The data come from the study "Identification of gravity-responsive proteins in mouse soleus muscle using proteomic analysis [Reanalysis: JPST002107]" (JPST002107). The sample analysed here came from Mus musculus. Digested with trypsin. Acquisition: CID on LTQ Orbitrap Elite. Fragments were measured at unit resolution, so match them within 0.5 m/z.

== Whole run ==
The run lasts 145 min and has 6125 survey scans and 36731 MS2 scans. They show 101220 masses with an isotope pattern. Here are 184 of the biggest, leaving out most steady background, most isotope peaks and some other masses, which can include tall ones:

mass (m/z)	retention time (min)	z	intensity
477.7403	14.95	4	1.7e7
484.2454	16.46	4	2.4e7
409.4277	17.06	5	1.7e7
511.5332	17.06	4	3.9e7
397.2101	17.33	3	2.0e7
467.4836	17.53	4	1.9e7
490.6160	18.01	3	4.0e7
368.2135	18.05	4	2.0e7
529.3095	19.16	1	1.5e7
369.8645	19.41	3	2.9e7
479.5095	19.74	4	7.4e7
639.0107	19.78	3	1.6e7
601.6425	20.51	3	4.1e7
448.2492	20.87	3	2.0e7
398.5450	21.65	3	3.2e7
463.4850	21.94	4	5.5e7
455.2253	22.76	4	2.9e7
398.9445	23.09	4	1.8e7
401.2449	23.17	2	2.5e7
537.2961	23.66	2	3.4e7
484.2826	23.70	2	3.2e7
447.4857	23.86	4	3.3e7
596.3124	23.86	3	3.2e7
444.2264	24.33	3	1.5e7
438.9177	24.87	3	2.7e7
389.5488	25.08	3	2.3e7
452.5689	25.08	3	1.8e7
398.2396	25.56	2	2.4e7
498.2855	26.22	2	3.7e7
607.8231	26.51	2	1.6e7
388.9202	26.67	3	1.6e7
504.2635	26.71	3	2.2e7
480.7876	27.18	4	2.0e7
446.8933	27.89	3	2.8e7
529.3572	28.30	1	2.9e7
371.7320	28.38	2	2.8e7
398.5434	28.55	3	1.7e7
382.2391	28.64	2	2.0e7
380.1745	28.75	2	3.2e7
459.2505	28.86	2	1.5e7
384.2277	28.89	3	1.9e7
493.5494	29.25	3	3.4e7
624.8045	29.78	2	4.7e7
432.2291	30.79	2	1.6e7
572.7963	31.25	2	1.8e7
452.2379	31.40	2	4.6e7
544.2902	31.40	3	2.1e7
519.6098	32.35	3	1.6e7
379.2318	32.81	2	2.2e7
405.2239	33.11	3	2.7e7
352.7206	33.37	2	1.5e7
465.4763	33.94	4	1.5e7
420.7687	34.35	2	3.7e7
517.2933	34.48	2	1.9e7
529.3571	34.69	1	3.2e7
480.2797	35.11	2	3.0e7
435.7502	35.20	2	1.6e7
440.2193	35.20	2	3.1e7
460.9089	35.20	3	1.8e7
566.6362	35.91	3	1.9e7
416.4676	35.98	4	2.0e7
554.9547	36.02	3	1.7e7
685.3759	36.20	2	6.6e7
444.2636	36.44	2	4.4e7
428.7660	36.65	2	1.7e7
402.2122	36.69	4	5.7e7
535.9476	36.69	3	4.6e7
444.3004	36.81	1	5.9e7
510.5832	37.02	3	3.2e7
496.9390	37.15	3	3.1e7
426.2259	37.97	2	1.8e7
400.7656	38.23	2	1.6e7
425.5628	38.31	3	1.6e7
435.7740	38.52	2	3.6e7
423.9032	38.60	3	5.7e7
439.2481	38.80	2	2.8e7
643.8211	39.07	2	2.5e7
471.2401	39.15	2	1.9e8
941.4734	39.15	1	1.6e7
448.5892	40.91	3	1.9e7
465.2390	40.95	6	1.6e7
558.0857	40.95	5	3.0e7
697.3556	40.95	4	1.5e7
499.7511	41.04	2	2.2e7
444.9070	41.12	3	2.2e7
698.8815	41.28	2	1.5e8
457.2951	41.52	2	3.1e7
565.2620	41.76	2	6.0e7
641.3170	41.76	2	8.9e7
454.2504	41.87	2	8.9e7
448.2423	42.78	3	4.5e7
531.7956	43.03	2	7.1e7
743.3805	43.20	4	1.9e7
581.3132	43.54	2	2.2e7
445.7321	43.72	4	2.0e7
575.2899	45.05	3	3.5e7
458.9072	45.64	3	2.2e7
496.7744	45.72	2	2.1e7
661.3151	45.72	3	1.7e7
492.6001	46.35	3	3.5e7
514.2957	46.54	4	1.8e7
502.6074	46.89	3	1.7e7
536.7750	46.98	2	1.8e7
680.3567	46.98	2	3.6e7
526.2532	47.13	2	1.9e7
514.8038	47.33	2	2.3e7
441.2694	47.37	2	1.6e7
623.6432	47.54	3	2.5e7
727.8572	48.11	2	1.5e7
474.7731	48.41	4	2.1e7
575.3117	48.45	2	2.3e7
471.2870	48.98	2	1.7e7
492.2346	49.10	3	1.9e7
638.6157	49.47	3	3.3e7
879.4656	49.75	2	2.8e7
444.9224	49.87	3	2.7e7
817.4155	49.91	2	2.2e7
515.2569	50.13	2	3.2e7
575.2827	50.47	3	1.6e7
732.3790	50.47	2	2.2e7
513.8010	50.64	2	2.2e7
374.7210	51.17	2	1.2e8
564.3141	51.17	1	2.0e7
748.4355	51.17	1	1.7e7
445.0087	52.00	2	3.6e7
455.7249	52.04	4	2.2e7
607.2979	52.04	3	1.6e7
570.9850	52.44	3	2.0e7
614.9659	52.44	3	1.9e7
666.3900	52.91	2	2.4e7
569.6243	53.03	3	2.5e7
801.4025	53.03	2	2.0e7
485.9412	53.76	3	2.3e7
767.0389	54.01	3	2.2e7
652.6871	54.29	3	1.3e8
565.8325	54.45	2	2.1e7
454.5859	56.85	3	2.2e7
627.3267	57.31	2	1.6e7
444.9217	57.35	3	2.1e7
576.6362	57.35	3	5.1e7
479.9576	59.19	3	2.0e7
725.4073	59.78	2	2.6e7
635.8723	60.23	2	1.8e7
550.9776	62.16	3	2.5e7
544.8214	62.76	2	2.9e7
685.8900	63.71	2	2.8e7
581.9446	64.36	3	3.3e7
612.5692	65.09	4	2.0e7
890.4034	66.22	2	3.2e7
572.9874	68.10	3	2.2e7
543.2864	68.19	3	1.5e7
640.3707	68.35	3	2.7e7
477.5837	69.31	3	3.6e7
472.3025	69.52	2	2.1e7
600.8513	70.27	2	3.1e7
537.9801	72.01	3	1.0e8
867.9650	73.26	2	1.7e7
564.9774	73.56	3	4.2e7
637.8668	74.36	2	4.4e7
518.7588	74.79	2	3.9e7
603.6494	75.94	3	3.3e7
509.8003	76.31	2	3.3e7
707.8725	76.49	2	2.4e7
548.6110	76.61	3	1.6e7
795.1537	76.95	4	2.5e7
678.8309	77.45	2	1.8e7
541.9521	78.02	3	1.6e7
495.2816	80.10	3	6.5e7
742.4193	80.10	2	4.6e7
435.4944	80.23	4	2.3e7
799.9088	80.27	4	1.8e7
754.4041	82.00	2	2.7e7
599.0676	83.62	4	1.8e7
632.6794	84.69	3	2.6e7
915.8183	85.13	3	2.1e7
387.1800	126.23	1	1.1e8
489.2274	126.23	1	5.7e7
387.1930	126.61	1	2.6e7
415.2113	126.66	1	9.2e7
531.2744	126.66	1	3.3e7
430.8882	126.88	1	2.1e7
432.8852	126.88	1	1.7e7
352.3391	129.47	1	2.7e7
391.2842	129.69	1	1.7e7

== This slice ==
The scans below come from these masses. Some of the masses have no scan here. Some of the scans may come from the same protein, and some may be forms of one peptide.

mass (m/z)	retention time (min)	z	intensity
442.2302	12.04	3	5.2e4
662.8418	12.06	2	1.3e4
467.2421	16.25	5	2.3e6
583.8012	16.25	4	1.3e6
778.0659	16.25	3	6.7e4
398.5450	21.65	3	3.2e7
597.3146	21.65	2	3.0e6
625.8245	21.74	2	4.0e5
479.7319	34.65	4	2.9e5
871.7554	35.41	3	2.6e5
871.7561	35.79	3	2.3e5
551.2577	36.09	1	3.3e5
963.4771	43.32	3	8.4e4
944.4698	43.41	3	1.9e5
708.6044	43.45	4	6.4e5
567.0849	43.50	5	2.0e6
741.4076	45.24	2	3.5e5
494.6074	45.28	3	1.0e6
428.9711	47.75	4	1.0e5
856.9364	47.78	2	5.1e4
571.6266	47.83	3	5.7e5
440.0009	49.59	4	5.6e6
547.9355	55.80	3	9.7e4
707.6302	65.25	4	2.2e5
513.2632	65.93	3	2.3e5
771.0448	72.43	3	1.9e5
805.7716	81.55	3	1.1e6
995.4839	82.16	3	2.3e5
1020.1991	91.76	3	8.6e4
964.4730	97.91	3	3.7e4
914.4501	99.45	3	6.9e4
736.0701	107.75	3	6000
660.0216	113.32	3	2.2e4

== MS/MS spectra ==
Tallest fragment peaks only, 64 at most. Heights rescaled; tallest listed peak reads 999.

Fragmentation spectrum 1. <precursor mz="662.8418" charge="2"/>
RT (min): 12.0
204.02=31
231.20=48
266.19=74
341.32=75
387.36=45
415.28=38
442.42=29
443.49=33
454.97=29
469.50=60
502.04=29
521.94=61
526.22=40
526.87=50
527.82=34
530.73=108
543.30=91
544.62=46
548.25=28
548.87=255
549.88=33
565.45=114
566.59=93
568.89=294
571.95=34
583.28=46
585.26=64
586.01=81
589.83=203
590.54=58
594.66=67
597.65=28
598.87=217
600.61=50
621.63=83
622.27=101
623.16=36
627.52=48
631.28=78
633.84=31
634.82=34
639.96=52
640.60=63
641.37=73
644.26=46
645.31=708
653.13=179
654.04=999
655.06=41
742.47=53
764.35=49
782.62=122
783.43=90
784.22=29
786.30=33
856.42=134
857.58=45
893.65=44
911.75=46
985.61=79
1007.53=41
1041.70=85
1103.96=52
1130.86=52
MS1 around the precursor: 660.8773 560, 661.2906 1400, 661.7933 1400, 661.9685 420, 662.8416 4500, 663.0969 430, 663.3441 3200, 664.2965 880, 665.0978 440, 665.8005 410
Matched peaks:
  266.19 y2-H2O
  387.36 a4
  415.28 b4
  469.50 y3
  543.30 b5
  589.83 b10^2+
  622.27 b6-H2O
  623.16 b6-H2O isotope
  640.60 b6
  654.04 p-H2O^2+
  782.62 y6
  856.42 b8
  857.58 b8 isotope
  893.65 y7-NH3
  1041.70 b9
Proposed sequence: HGGYKPTDK(cam)HK
P(correct): 60%
Other candidates: HGGYKPTDKH(cam)K [15%]

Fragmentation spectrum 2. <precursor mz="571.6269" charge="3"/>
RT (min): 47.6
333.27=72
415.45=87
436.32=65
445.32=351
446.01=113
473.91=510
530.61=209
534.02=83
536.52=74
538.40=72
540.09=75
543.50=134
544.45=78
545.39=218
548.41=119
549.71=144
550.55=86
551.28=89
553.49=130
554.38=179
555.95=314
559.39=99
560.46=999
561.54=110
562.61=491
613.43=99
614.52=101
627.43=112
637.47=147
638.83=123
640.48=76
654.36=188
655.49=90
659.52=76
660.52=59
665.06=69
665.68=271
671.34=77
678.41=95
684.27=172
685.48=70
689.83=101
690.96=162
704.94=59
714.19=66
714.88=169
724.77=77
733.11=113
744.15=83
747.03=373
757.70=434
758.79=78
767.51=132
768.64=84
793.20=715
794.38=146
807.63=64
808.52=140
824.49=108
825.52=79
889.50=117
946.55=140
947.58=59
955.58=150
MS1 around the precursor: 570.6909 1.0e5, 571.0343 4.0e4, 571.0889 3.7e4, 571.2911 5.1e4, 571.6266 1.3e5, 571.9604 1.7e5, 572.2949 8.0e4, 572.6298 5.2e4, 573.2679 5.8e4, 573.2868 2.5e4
Matched peaks:
  333.27 y2
  436.32 y7-H2O^2+
  445.32 y7^2+
  473.91 y8^2+
  530.61 y9^2+
  548.41 y4
  640.48 y11^2+
  654.36 b6
  655.49 b6 isotope
  659.52 y5-H2O
  684.27 y12^2+
  690.96 b13^2+
  757.70 y13^2+
  767.51 b7
  768.64 b7 isotope
  793.20 y14^2+
  824.49 b8
  889.50 y7
  946.55 y8
  947.58 y8 isotope
Proposed sequence: KAFSGYLGPDESKWK
P(correct): 99%

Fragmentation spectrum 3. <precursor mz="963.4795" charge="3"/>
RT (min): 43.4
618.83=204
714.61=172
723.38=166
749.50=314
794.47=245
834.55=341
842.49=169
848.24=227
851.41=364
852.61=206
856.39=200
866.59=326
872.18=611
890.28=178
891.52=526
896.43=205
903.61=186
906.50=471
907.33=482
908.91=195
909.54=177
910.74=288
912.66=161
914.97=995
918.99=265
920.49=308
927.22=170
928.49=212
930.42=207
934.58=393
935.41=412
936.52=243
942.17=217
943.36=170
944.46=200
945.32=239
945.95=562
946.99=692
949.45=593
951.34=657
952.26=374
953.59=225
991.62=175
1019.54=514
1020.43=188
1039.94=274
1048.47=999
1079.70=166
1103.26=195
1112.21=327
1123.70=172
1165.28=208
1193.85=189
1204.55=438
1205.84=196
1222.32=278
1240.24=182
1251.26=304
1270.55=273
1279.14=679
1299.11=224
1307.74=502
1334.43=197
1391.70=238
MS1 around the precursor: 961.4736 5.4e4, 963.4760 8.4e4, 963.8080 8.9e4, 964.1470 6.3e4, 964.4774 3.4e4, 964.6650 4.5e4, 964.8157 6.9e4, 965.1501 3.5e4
Matched peaks: no ion series assigned
Proposed sequence: no reliable match

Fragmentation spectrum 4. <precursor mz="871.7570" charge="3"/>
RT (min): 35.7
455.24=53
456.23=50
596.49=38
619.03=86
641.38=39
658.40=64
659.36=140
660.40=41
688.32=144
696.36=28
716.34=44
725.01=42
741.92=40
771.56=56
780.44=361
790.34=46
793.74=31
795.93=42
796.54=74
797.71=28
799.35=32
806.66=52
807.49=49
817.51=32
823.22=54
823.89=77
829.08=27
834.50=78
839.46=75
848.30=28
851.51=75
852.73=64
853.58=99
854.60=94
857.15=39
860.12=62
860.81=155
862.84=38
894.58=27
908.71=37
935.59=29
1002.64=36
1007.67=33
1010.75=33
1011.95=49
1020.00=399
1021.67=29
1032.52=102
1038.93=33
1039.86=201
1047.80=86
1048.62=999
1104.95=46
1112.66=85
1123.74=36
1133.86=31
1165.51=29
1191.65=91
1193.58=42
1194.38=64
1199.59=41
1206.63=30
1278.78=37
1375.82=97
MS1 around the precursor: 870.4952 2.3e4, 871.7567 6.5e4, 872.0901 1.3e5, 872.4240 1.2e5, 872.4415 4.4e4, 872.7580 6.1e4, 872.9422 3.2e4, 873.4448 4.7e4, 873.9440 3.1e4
Matched peaks:
  619.03 y10^2+
  696.36 y6-H2O
  725.01 y12^2+
  780.44 b13-H2O^2+
  851.51 y7
  935.59 y15^2+
  1002.64 b8
  1007.67 b16^2+
  1047.80 y17^2+
  1165.51 b9
  1193.58 y19^2+
Proposed sequence: LNYKPQEEYPDLSK(cam)HNNHMAK
P(correct): 35%
Other candidates: LNYKPQEEYPDLSKH(cam)NNHMAK [15%]; LNYKPQEEYPDLSKHNNH(cam)MAK [10%]; LNYKPQEEYPDLSKHNNHM(cam)AK [10%]

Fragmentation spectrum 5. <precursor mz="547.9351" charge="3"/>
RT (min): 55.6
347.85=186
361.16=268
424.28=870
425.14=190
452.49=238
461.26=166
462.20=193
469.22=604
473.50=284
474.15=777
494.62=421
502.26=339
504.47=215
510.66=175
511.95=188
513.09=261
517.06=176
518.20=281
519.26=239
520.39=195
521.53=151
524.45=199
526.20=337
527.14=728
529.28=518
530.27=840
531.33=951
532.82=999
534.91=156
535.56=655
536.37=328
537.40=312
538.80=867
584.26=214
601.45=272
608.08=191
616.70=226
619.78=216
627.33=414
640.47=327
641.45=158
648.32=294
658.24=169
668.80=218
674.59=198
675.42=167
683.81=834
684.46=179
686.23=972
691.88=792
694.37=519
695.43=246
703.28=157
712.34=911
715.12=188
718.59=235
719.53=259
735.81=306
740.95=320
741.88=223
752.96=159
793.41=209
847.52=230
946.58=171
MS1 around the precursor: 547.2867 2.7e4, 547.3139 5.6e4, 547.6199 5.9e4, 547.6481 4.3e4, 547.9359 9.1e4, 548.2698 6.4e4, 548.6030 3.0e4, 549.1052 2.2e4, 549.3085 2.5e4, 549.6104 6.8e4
Matched peaks:
  474.15 y7^2+
  502.26 y8^2+
  518.20 y3
  526.20 b5
  640.47 y10^2+
  668.80 y11^2+
  712.34 y12^2+
  793.41 b8
  946.58 y7
Proposed sequence: AFSGYLGPDESK(cam)WK
P(correct): 25%
Other candidates: AFSGYLGPDE(cam)SKWK [25%]; AFSGYLGPD(cam)ESKWK [20%]

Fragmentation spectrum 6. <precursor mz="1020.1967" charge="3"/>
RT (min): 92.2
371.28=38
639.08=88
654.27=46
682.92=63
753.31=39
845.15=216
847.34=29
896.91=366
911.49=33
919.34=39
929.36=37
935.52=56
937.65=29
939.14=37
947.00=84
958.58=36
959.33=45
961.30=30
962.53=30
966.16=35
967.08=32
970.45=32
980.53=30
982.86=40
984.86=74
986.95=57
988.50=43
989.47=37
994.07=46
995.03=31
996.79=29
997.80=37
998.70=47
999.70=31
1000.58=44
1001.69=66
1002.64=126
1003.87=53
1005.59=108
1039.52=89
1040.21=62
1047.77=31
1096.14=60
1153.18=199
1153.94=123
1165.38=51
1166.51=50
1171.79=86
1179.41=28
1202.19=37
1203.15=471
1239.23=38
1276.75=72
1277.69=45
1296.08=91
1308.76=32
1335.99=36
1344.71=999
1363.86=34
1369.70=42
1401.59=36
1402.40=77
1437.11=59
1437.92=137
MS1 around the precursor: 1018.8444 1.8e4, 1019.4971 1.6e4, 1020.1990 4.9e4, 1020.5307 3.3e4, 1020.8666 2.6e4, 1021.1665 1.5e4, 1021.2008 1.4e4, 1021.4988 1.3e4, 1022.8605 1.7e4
Matched peaks:
  371.28 b4
  639.08 y11^2+
  654.27 b7
  753.31 b8
  845.15 y15^2+
  896.91 y25^3+
  947.00 y17^2+
  980.53 b10
  1002.64 y18-H2O^2+
  1040.21 y19^2+
  1203.15 y22^2+
  1276.75 y11
  1277.69 y11 isotope
  1296.08 y24^2+
  1344.71 y25^2+
  1363.86 y12
  1402.40 y26^2+
  1437.92 y27^2+
Proposed sequence: LAADPSVVNLGQ(deam)GFPDISPPSYVKEELSK
P(correct): 25%
Other candidates: LAADPSVVNLGQGFPDISPPSYVKEELSK picked at isotope +1 [20%]; LAADPSVVN(deam)LGQGFPDISPPSYVKEELSK [15%]

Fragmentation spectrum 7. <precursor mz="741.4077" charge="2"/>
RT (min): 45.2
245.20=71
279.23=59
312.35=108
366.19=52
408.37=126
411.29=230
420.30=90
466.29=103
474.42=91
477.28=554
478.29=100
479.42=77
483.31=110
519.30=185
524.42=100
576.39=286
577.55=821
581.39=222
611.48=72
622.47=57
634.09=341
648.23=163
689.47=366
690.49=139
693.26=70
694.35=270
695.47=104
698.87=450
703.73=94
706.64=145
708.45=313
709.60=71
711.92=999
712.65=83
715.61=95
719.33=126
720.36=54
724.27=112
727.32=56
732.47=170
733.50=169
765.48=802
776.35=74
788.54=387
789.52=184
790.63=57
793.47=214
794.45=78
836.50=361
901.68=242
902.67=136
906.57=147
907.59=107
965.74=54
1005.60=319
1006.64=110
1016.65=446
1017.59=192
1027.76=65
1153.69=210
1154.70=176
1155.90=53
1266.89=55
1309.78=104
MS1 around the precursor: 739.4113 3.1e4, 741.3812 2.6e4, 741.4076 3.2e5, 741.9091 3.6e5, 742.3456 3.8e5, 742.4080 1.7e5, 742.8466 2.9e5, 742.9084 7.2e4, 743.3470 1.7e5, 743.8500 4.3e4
Matched peaks:
  312.35 b3-NH3
  420.30 y4
  466.29 b4
  477.28 y5
  478.29 y5 isotope
  576.39 y6
  577.55 y11^2+
  581.39 b5
  634.09 y12^2+
  689.47 y7
  690.49 y7 isotope
  694.35 b6
  695.47 b6 isotope
  732.47 p-H2O^2+
  776.35 b7-NH3
  788.54 y8
  789.52 y8 isotope
  793.47 b7
  794.45 b7 isotope
  901.68 y9
  902.67 y9 isotope
  906.57 b8
  907.59 b8 isotope
  1005.60 b9
  1006.64 b9 isotope
  1016.65 y10
  1017.59 y10 isotope
  1153.69 y11
  1154.70 y11 isotope
  1266.89 y12
Proposed sequence: SQIHDIVLVGGSTR
P(correct): 99%

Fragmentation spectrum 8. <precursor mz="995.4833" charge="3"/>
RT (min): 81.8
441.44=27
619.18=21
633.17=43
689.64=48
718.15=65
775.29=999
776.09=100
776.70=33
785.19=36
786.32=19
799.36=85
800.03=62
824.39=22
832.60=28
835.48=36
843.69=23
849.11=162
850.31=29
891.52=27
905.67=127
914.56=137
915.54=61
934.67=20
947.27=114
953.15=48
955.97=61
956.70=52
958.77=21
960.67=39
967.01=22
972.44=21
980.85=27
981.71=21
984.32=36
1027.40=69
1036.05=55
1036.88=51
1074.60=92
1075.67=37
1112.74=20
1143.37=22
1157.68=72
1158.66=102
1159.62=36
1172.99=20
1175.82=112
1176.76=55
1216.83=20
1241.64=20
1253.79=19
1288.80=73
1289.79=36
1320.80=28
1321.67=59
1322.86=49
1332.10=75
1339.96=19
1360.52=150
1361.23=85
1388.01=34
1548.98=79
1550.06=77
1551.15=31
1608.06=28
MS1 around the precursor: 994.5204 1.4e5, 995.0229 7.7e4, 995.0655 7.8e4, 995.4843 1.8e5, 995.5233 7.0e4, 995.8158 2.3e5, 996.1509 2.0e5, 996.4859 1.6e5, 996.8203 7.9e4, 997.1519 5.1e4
Matched peaks:
  799.36 b13^2+ or a7
  849.11 b14^2+
  905.67 b15^2+
  914.56 y9
  915.54 y9 isotope
  947.27 b16-H2O^2+ or y24-H2O^3+
  955.97 b16^2+
  1036.05 b17^2+
  1074.60 y10
  1075.67 y10 isotope
  1157.68 y11-H2O
  1158.66 y11-NH3
  1159.62 y11-NH3 isotope
  1175.82 y11
  1176.76 y11 isotope
  1241.64 b21^2+
  1288.80 y12
  1289.79 y12 isotope
  1320.80 b23^2+
  1360.52 y23^2+
  1388.01 y13
  1608.06 y15
Proposed sequence: AGHPFMWNEH(cam)LGYVLTC(cam)PSNLGTGLR
P(correct): 15%
Other candidates: AGHPFM(cam)WNEHLGYVLTC(cam)PSNLGTGLR [10%]; AGHPFMWNE(cam)HLGYVLTC(cam)PSNLGTGLR [5%]

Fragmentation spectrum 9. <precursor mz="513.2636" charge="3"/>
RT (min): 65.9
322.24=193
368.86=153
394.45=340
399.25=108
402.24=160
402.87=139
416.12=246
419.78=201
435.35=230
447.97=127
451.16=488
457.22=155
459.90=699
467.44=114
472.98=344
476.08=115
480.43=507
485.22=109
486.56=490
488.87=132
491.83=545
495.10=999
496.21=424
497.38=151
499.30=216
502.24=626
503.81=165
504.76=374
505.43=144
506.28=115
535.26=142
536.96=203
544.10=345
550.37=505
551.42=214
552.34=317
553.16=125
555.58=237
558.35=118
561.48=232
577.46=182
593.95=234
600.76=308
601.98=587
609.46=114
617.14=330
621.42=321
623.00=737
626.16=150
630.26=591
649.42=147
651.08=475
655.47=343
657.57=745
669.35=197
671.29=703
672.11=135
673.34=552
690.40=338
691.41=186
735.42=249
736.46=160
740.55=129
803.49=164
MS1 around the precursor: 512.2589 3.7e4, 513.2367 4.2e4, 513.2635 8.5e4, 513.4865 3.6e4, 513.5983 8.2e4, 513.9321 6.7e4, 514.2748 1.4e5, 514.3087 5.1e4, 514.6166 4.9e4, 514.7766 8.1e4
Matched peaks:
  322.24 y2
  402.24 b6^2+
  435.35 y3
  495.10 b8^2+
  550.37 y4
  551.42 y4 isotope
  552.34 b9^2+
  561.48 b4
  621.42 y5
  690.40 b5
  691.41 b5 isotope
  735.42 y6
  803.49 b6
Proposed sequence: (cam)-ARFEELNADLFR
P(correct): 50%
Other candidates: ARFE(cam)ELNADLFR [15%]; ARFEE(cam)LNADLFR [10%]

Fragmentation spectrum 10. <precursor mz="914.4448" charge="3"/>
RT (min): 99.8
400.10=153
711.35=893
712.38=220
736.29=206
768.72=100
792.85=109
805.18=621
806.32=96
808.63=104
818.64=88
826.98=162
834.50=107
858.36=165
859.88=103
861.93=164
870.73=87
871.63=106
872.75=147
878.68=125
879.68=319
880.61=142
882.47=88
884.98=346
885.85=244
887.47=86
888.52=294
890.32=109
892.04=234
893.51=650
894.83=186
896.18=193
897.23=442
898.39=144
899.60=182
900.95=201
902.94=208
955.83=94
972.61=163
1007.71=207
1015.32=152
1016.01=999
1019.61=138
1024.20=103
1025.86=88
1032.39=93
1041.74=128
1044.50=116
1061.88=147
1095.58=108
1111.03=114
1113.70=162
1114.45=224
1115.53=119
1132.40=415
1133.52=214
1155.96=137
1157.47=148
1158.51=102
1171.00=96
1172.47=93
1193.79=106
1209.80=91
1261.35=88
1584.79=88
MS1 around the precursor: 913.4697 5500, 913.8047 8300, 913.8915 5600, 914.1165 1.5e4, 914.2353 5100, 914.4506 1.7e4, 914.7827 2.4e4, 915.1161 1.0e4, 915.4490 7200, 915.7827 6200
Matched peaks:
  400.10 y3
  711.35 y6
  712.38 y6 isotope
  736.29 b12^2+
  792.85 b13^2+
  805.18 y14^2+
  858.36 y7
  861.93 y15^2+
  884.98 b15^2+
  890.32 b7
  972.61 y8
  1016.01 b17^2+
  1041.74 y18^2+
  1114.45 b9-H2O or b19^2+
  1132.40 b9
  1133.52 b9 isotope
  1157.47 y10
  1158.51 y10 isotope
  1172.47 y20^2+
  1584.79 b13
Proposed sequence: M(ox)YSYVTEELPQ(deam)LINANFPVDPQR
P(correct): 80%

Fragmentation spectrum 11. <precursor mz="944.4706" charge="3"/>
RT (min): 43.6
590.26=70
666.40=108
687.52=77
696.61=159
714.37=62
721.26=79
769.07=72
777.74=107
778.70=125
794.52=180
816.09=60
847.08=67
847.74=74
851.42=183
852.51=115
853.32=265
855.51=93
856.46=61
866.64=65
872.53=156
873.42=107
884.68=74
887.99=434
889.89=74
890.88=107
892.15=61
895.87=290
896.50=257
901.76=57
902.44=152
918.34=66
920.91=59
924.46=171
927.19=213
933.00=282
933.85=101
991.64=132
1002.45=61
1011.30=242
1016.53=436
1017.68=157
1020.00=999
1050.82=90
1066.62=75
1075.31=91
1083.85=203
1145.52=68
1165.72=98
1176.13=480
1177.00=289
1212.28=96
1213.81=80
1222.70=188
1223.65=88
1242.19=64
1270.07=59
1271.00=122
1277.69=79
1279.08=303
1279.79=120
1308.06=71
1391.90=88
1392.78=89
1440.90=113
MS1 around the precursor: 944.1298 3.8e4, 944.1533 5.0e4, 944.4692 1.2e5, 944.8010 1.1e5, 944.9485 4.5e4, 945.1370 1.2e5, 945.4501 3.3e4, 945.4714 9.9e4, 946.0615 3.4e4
Matched peaks:
  590.26 y10^2+
  666.40 b5
  687.52 y12-H2O^2+
  696.61 y12^2+
  714.37 y6
  794.52 b6
  851.42 y7
  852.51 y7 isotope
  895.87 y22^3+ or b22^3+
  927.19 b15^2+
  1050.82 b17-H2O^2+
  1066.62 y9
  1083.85 y18^2+
  1242.19 b20^2+
  1277.69 b10
  1279.08 y21^2+
  1391.90 y12
  1392.78 y12 isotope
  1440.90 b11
Proposed sequence: FKLNYKPQEEYPDLSKHNNHMAK
P(correct): 99%

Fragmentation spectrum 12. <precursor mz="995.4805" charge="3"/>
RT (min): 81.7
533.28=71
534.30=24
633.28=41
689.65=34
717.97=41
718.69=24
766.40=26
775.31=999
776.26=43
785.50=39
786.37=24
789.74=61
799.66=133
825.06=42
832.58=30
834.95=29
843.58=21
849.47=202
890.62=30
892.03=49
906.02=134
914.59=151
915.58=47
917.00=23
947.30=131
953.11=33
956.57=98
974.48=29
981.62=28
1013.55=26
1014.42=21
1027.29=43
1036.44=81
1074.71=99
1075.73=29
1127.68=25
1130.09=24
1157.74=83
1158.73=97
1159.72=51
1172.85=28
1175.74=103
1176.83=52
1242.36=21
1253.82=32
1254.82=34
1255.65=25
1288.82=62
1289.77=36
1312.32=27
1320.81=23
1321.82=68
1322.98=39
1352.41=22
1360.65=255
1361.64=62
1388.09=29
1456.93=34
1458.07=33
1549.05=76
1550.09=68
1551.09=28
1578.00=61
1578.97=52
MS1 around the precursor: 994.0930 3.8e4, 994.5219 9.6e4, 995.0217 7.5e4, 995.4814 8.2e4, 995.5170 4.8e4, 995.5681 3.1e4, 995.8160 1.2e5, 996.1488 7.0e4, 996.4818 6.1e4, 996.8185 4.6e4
Matched peaks:
  799.66 b13^2+ or y8-H2O
  914.59 y9
  915.58 y9 isotope
  981.62 b8-NH3
  1036.44 b17^2+
  1074.71 y10
  1075.73 y10 isotope
  1127.68 b9
  1157.74 y11-H2O
  1158.73 y11-NH3
  1159.72 y11-NH3 isotope
  1175.74 y11
  1176.83 y11 isotope
  1288.82 y12
  1289.77 y12 isotope
  1320.81 b23^2+
  1360.65 y23^2+ or b11-NH3
Proposed sequence: AGHPFM(cam)WNEHLGYVLTC(cam)PSNLGTGLR
P(correct): 10%
Other candidates: AGHPFMWNEH(cam)LGYVLTC(cam)PSNLGTGLR [10%]; AGHPFMWNE(cam)HLGYVLTC(cam)PSNLGTGLR [10%]

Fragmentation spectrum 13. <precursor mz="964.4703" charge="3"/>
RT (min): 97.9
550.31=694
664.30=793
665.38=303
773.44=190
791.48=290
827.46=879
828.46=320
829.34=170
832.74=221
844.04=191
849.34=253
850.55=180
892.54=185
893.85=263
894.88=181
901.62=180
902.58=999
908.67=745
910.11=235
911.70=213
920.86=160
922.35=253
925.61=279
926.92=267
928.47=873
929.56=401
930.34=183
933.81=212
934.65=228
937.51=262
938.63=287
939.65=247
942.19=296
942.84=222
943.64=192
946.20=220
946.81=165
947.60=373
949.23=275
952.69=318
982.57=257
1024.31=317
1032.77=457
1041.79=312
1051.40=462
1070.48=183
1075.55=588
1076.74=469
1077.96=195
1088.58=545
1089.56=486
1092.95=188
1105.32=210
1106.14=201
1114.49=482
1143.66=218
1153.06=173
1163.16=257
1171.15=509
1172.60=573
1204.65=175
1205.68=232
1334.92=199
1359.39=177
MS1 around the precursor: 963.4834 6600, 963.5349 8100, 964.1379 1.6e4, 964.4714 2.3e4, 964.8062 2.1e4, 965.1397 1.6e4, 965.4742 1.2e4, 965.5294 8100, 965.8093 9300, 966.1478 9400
Matched peaks:
  550.31 y4
  664.30 y5
  665.38 y5 isotope
  773.44 b7-H2O
  791.48 b7
  827.46 y6
  828.46 y6 isotope
  844.04 b16^2+
  908.67 b17^2+
  928.47 y7
  929.56 y7 isotope
  1032.77 b19^2+
  1075.55 y8
  1076.74 y8 isotope
  1088.58 b10
  1143.66 y20^2+
  1171.15 b21^2+
  1204.65 y9
Proposed sequence: EKYAIGEPTVPSTLAEEFTYNPFMR picked at isotope +1
P(correct): 80%

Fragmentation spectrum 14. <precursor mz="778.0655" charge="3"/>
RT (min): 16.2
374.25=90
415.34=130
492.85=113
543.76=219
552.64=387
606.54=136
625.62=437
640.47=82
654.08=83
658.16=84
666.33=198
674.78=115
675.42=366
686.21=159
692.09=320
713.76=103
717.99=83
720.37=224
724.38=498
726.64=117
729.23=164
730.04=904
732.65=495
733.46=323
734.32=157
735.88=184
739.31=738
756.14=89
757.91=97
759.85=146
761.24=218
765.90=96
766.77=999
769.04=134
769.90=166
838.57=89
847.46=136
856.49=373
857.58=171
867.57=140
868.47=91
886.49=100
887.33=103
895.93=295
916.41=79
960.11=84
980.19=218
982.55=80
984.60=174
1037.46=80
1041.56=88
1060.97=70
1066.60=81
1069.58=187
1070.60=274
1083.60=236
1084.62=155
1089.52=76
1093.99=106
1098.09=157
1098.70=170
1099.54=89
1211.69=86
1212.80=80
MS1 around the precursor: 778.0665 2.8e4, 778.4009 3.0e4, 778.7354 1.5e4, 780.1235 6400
Matched peaks:
  374.25 y3
  415.34 b4
  492.85 b9^2+
  552.64 b10-H2O^2+
  606.54 y10^2+
  625.62 b11^2+
  640.47 y5 or b6
  692.09 b18^3+
  724.38 b7-NH3 or b13-H2O^2+
  732.65 y19^3+
  739.31 y12^2+
  856.49 b8
  857.58 b8 isotope
  867.57 y7
  868.47 y7 isotope
  895.93 y15^2+
  980.19 b17^2+
  982.55 y8
  984.60 b9
  1037.46 b18^2+
  1066.60 y9-NH3
  1069.58 y18^2+
  1083.60 y9
  1084.62 y9 isotope
  1093.99 b19^2+
  1098.09 y19^2+
  1211.69 y10
  1212.80 y10 isotope
Proposed sequence: HGGYKPTDKHKTDLNHENLK
P(correct): 99%

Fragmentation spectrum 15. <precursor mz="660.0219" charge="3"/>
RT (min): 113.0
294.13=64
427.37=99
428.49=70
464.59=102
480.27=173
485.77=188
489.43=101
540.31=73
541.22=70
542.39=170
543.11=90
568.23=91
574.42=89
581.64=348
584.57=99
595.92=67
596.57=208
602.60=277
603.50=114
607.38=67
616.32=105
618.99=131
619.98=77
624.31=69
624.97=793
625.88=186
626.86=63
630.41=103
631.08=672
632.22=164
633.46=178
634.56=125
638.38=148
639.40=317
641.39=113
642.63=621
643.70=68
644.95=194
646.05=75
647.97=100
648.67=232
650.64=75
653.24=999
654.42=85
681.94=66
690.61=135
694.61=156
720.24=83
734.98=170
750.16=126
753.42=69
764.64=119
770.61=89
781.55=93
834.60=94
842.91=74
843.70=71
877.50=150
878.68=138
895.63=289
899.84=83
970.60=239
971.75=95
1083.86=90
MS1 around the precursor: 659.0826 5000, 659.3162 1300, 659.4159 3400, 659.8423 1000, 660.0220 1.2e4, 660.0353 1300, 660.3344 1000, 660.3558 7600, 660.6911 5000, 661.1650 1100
Matched peaks:
  294.13 y2
  480.27 y4
  485.77 b9^2+
  542.39 b10^2+
  581.64 y5
  584.57 b5
  595.92 y11-H2O^2+
  690.61 b13-H2O^2+
  694.61 y6
  750.16 b14^2+
  753.42 b7-NH3
  770.61 b7
  781.55 y7
  877.50 y8-H2O
  895.63 y8
  970.60 b9
  971.75 b9 isotope
  1083.86 b10
Proposed sequence: (carb)-AVEKLSVEALNSLTGEFK
P(correct): 50%
Other candidates: AVEK(carb)LSVEALNSLTGEFK [30%]

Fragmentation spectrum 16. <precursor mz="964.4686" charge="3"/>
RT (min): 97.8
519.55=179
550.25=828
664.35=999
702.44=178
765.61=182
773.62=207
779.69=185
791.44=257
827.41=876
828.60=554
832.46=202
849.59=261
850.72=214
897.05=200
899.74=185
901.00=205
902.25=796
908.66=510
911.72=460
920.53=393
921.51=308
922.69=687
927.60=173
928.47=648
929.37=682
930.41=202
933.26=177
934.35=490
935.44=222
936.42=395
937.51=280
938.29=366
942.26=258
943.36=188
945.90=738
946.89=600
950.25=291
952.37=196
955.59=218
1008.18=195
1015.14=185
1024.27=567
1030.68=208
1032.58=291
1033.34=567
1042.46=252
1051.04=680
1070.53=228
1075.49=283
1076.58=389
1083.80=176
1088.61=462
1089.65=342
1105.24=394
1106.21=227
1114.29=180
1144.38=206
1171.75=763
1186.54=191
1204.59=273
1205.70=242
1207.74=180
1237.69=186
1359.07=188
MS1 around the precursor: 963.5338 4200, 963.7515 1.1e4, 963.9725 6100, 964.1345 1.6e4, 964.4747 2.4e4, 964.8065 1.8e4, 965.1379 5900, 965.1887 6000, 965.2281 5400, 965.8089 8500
Matched peaks: no ion series assigned
Proposed sequence: unknown

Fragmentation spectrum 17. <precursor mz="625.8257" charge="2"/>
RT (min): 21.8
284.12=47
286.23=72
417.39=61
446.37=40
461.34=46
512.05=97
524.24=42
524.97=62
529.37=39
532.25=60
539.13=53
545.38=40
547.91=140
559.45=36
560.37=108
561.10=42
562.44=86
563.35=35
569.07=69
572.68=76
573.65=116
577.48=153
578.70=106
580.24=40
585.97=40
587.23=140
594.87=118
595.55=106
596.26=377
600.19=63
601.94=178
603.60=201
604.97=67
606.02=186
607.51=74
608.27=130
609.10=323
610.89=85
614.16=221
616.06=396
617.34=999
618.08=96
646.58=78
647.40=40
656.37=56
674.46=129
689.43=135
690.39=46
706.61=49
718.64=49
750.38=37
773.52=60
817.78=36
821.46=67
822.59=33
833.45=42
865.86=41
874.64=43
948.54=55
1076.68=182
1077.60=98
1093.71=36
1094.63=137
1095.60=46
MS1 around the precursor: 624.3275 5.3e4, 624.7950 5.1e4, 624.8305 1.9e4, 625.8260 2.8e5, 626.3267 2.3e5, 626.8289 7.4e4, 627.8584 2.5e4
Matched peaks:
  286.23 b3
  417.39 b4
  461.34 y3-NH3
  545.38 b5
  559.45 y4-H2O
  569.07 y9^2+
  577.48 y4
  656.37 b6-H2O
  674.46 b6
  689.43 y5-NH3
  690.39 y5-NH3 isotope
  706.61 y5
  773.52 b7
  948.54 y7-NH3
  1076.68 b9
  1077.60 b9 isotope
Proposed sequence: (cam)-GGNMKEVFRR
P(correct): 55%
Other candidates: GGNMK(cam)EVFRR [15%]

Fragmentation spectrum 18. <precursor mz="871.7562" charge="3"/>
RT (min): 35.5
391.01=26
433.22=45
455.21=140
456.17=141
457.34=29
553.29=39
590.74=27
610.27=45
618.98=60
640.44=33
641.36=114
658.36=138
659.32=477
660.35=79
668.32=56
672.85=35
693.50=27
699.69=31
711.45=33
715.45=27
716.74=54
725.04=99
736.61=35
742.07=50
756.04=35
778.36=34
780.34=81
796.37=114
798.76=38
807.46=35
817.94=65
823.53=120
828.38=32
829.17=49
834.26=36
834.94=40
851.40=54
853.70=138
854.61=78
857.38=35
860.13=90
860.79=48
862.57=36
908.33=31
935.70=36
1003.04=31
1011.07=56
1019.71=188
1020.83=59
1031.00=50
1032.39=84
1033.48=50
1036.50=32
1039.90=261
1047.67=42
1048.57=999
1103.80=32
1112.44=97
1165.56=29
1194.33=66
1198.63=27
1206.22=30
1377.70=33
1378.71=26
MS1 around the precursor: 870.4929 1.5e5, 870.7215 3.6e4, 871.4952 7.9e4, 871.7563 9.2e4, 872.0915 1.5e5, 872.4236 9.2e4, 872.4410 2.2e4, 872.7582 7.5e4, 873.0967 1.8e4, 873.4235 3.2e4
Matched peaks:
  618.98 y10^2+
  725.04 y12^2+
  780.34 b13-H2O^2+
  796.37 y19^3+
  823.53 b20^3+
  851.40 y7
  935.70 y15^2+
  1036.50 y8
  1112.44 y18^2+
  1165.56 b9
  1198.63 b19^2+
  1377.70 b11
  1378.71 b11 isotope
Proposed sequence: LNYKPQEEYPDLSK(cam)HNNHMAK
P(correct): 15%
Other candidates: LNYKPQEEYPDLSKHNNH(cam)MAK [10%]; LNYKPQEEYPDLSKH(cam)NNHMAK [10%]; LNYKPQEEYPDLSKHNNHM(cam)AK [5%]

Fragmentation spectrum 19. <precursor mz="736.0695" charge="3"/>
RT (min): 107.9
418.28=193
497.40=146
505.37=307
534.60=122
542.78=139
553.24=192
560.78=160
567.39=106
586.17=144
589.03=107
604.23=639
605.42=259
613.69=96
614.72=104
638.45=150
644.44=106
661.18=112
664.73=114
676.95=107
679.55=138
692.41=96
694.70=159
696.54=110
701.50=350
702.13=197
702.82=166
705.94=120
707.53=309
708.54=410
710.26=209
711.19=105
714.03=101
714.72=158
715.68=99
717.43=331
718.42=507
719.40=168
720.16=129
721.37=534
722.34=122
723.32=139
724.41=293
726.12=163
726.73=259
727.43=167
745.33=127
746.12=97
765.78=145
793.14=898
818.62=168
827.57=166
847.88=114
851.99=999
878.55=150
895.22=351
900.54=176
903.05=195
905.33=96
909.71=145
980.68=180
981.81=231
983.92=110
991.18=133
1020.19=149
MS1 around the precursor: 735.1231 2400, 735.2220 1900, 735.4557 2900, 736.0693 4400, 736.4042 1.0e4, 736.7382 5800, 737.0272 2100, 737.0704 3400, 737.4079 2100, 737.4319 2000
Matched peaks:
  418.28 y4
  505.37 y5
  553.24 b4
  589.03 b10^2+
  604.23 y6
  605.42 y6 isotope
  638.45 b11^2+
  717.43 y7
  793.14 b14-H2O^2+
  818.62 y8 or y16-H2O^2+
  827.57 y16^2+
  895.22 b16^2+
  980.68 b8
Proposed sequence: IIYYPQMAPVVITLVSDGAR
P(correct): 90%

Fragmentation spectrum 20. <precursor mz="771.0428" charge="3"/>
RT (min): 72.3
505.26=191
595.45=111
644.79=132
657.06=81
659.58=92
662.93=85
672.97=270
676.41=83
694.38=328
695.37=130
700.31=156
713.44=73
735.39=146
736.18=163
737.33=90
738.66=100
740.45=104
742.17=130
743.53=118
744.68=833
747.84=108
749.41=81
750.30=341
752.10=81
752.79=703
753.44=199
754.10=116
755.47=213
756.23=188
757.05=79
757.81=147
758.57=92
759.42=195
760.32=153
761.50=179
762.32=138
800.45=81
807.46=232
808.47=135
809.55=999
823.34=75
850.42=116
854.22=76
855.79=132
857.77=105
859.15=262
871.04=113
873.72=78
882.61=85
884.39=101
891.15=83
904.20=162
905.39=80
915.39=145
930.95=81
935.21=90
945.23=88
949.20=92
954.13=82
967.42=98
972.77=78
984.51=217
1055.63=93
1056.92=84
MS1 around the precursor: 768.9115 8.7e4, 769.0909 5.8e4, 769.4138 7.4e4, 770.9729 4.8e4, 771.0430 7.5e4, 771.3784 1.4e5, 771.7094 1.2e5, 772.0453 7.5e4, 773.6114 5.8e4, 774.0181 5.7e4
Matched peaks: no ion series assigned
Proposed sequence: none found

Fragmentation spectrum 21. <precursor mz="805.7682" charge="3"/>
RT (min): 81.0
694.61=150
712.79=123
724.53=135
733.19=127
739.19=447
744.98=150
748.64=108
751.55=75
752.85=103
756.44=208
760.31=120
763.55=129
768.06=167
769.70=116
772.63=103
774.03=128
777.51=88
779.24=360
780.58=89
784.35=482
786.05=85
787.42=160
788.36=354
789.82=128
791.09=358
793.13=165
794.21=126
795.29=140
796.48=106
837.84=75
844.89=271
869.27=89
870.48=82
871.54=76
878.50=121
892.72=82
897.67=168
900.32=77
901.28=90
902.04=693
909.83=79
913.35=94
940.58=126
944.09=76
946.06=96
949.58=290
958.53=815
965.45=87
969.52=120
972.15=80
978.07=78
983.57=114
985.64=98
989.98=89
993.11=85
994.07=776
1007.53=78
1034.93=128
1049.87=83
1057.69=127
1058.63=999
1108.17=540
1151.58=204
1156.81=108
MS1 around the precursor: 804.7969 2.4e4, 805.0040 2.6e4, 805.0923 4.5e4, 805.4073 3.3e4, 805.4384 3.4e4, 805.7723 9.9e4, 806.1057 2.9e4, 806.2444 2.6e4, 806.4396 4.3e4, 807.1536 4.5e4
Matched peaks:
  694.61 y11^2+
  739.19 y19^3+
  744.98 y12^2+
  774.03 b15^2+
  844.89 y14^2+
  902.04 y15^2+
  958.53 y16^2+
  994.07 y17^2+
  1058.63 y18^2+
  1108.17 y19^2+
  1151.58 y20^2+
Proposed sequence: LSVEALNSLTGEFKGK(cm)YYPLK
P(correct): 35%
Other candidates: LSVEALNSLTGEFK(cm)GKYYPLK [20%]; LSVEALNSLTGEFKGKYYPLK(cm) [10%]

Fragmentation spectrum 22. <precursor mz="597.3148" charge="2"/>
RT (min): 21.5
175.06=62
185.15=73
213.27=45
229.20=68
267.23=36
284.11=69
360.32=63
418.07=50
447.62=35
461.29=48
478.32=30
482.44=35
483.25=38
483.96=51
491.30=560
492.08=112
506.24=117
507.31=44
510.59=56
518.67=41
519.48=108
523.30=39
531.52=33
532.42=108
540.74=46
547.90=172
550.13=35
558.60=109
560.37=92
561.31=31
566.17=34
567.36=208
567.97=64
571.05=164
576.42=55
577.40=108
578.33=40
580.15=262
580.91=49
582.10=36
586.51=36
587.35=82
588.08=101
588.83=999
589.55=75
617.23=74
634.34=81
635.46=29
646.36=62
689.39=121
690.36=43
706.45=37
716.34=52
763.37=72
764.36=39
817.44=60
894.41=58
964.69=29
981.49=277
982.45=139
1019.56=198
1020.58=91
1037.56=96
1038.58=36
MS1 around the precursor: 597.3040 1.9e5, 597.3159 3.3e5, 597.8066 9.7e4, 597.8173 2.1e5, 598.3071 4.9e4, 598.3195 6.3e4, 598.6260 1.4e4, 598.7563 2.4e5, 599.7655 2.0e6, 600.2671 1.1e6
Matched peaks:
  175.06 y1
  229.20 b3
  360.32 b4
  461.29 y3-NH3
  478.32 y3
  577.40 y4
  578.33 y4 isotope
  617.23 b6
  689.39 y5-NH3
  690.36 y5-NH3 isotope
  706.45 y5
  716.34 b7
  817.44 y6-NH3
  1019.56 b9
  1020.58 b9 isotope
Proposed sequence: GGNMKEVFRR
P(correct): 99%

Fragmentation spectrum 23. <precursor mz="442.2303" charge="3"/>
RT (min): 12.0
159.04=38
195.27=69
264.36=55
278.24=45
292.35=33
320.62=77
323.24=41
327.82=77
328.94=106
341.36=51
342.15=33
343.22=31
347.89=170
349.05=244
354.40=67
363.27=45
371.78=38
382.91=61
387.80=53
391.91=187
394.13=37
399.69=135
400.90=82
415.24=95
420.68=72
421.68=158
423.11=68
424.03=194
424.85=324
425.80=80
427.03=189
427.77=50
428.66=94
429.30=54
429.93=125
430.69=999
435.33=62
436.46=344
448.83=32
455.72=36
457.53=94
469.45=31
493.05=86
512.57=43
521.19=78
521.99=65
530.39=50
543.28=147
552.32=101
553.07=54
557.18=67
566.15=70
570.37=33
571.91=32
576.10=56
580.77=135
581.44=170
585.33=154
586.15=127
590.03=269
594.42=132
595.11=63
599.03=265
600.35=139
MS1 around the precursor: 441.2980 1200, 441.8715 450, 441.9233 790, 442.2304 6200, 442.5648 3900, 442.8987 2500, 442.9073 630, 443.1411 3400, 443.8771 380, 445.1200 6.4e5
Matched peaks: no ion series assigned
Proposed sequence: not identified

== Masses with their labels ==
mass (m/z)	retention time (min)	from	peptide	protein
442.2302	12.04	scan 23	unknown	-
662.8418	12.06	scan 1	HGGYKPTDK(cam)HK (uncertain)	Ckm, if the peptide is right
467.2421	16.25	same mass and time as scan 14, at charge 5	HGGYKPTDKHKTDLNHENLK	Ckm
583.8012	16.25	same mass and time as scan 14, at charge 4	HGGYKPTDKHKTDLNHENLK	Ckm
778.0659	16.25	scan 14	HGGYKPTDKHKTDLNHENLK	Ckm
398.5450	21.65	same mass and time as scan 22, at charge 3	GGNMKEVFRR	Ckm
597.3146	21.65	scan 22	GGNMKEVFRR	Ckm
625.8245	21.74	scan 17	(cam)-GGNMKEVFRR (uncertain)	Ckm, if the peptide is right
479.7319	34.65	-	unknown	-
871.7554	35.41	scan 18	LNYKPQEEYPDLSK(cam)HNNHMAK (only a guess)	Ckm, if the peptide is right
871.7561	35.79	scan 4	LNYKPQEEYPDLSK(cam)HNNHMAK (only a guess)	Ckm, if the peptide is right
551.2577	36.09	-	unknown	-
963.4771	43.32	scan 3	unknown	-
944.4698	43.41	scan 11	FKLNYKPQEEYPDLSKHNNHMAK	Ckm
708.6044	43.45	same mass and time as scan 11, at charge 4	FKLNYKPQEEYPDLSKHNNHMAK	Ckm
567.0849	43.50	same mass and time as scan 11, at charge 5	FKLNYKPQEEYPDLSKHNNHMAK	Ckm
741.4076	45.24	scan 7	SQIHDIVLVGGSTR	Hspa8
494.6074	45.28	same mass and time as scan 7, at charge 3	SQIHDIVLVGGSTR	Hspa8
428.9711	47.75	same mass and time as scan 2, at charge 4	KAFSGYLGPDESKWK	Esd
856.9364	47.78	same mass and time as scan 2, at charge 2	KAFSGYLGPDESKWK	Esd
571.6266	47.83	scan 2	KAFSGYLGPDESKWK	Esd
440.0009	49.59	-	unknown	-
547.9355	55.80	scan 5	AFSGYLGPDESK(cam)WK (only a guess)	Esd, if the peptide is right
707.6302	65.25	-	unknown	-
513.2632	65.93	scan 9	(cam)-ARFEELNADLFR (only a guess)	Hspa8 (or a close relative), if the peptide is right
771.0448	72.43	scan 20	unknown	-
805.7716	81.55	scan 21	LSVEALNSLTGEFKGK(cm)YYPLK (only a guess)	Ckm, if the peptide is right
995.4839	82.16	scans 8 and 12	AGHPFMWNEH(cam)LGYVLTC(cam)PSNLGTGLR (only a guess)	Ckm, if the peptide is right
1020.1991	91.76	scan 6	LAADPSVVNLGQ(deam)GFPDISPPSYVKEELSK (only a guess)	Kyat3, if the peptide is right
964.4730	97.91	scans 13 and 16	EKYAIGEPTVPSTLAEEFTYNPFMR picked at isotope +1 (uncertain)	Hagh, if the peptide is right
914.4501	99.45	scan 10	M(ox)YSYVTEELPQ(deam)LINANFPVDPQR (uncertain)	Esd, if the peptide is right
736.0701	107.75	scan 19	IIYYPQMAPVVITLVSDGAR	Nudt13
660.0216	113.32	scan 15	(carb)-AVEKLSVEALNSLTGEFK (site uncertain)	Ckm

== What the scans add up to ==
- Scans 11, 14, 15 and 22: 4 peptides of Creatine kinase M-type (Ckm, P07310). These scans cover residues 10-32, 97-116, 153-170 and 243-252 of its 381 residues. Scans 1, 4, 8, 12, 17, 18 and 21 may belong here too.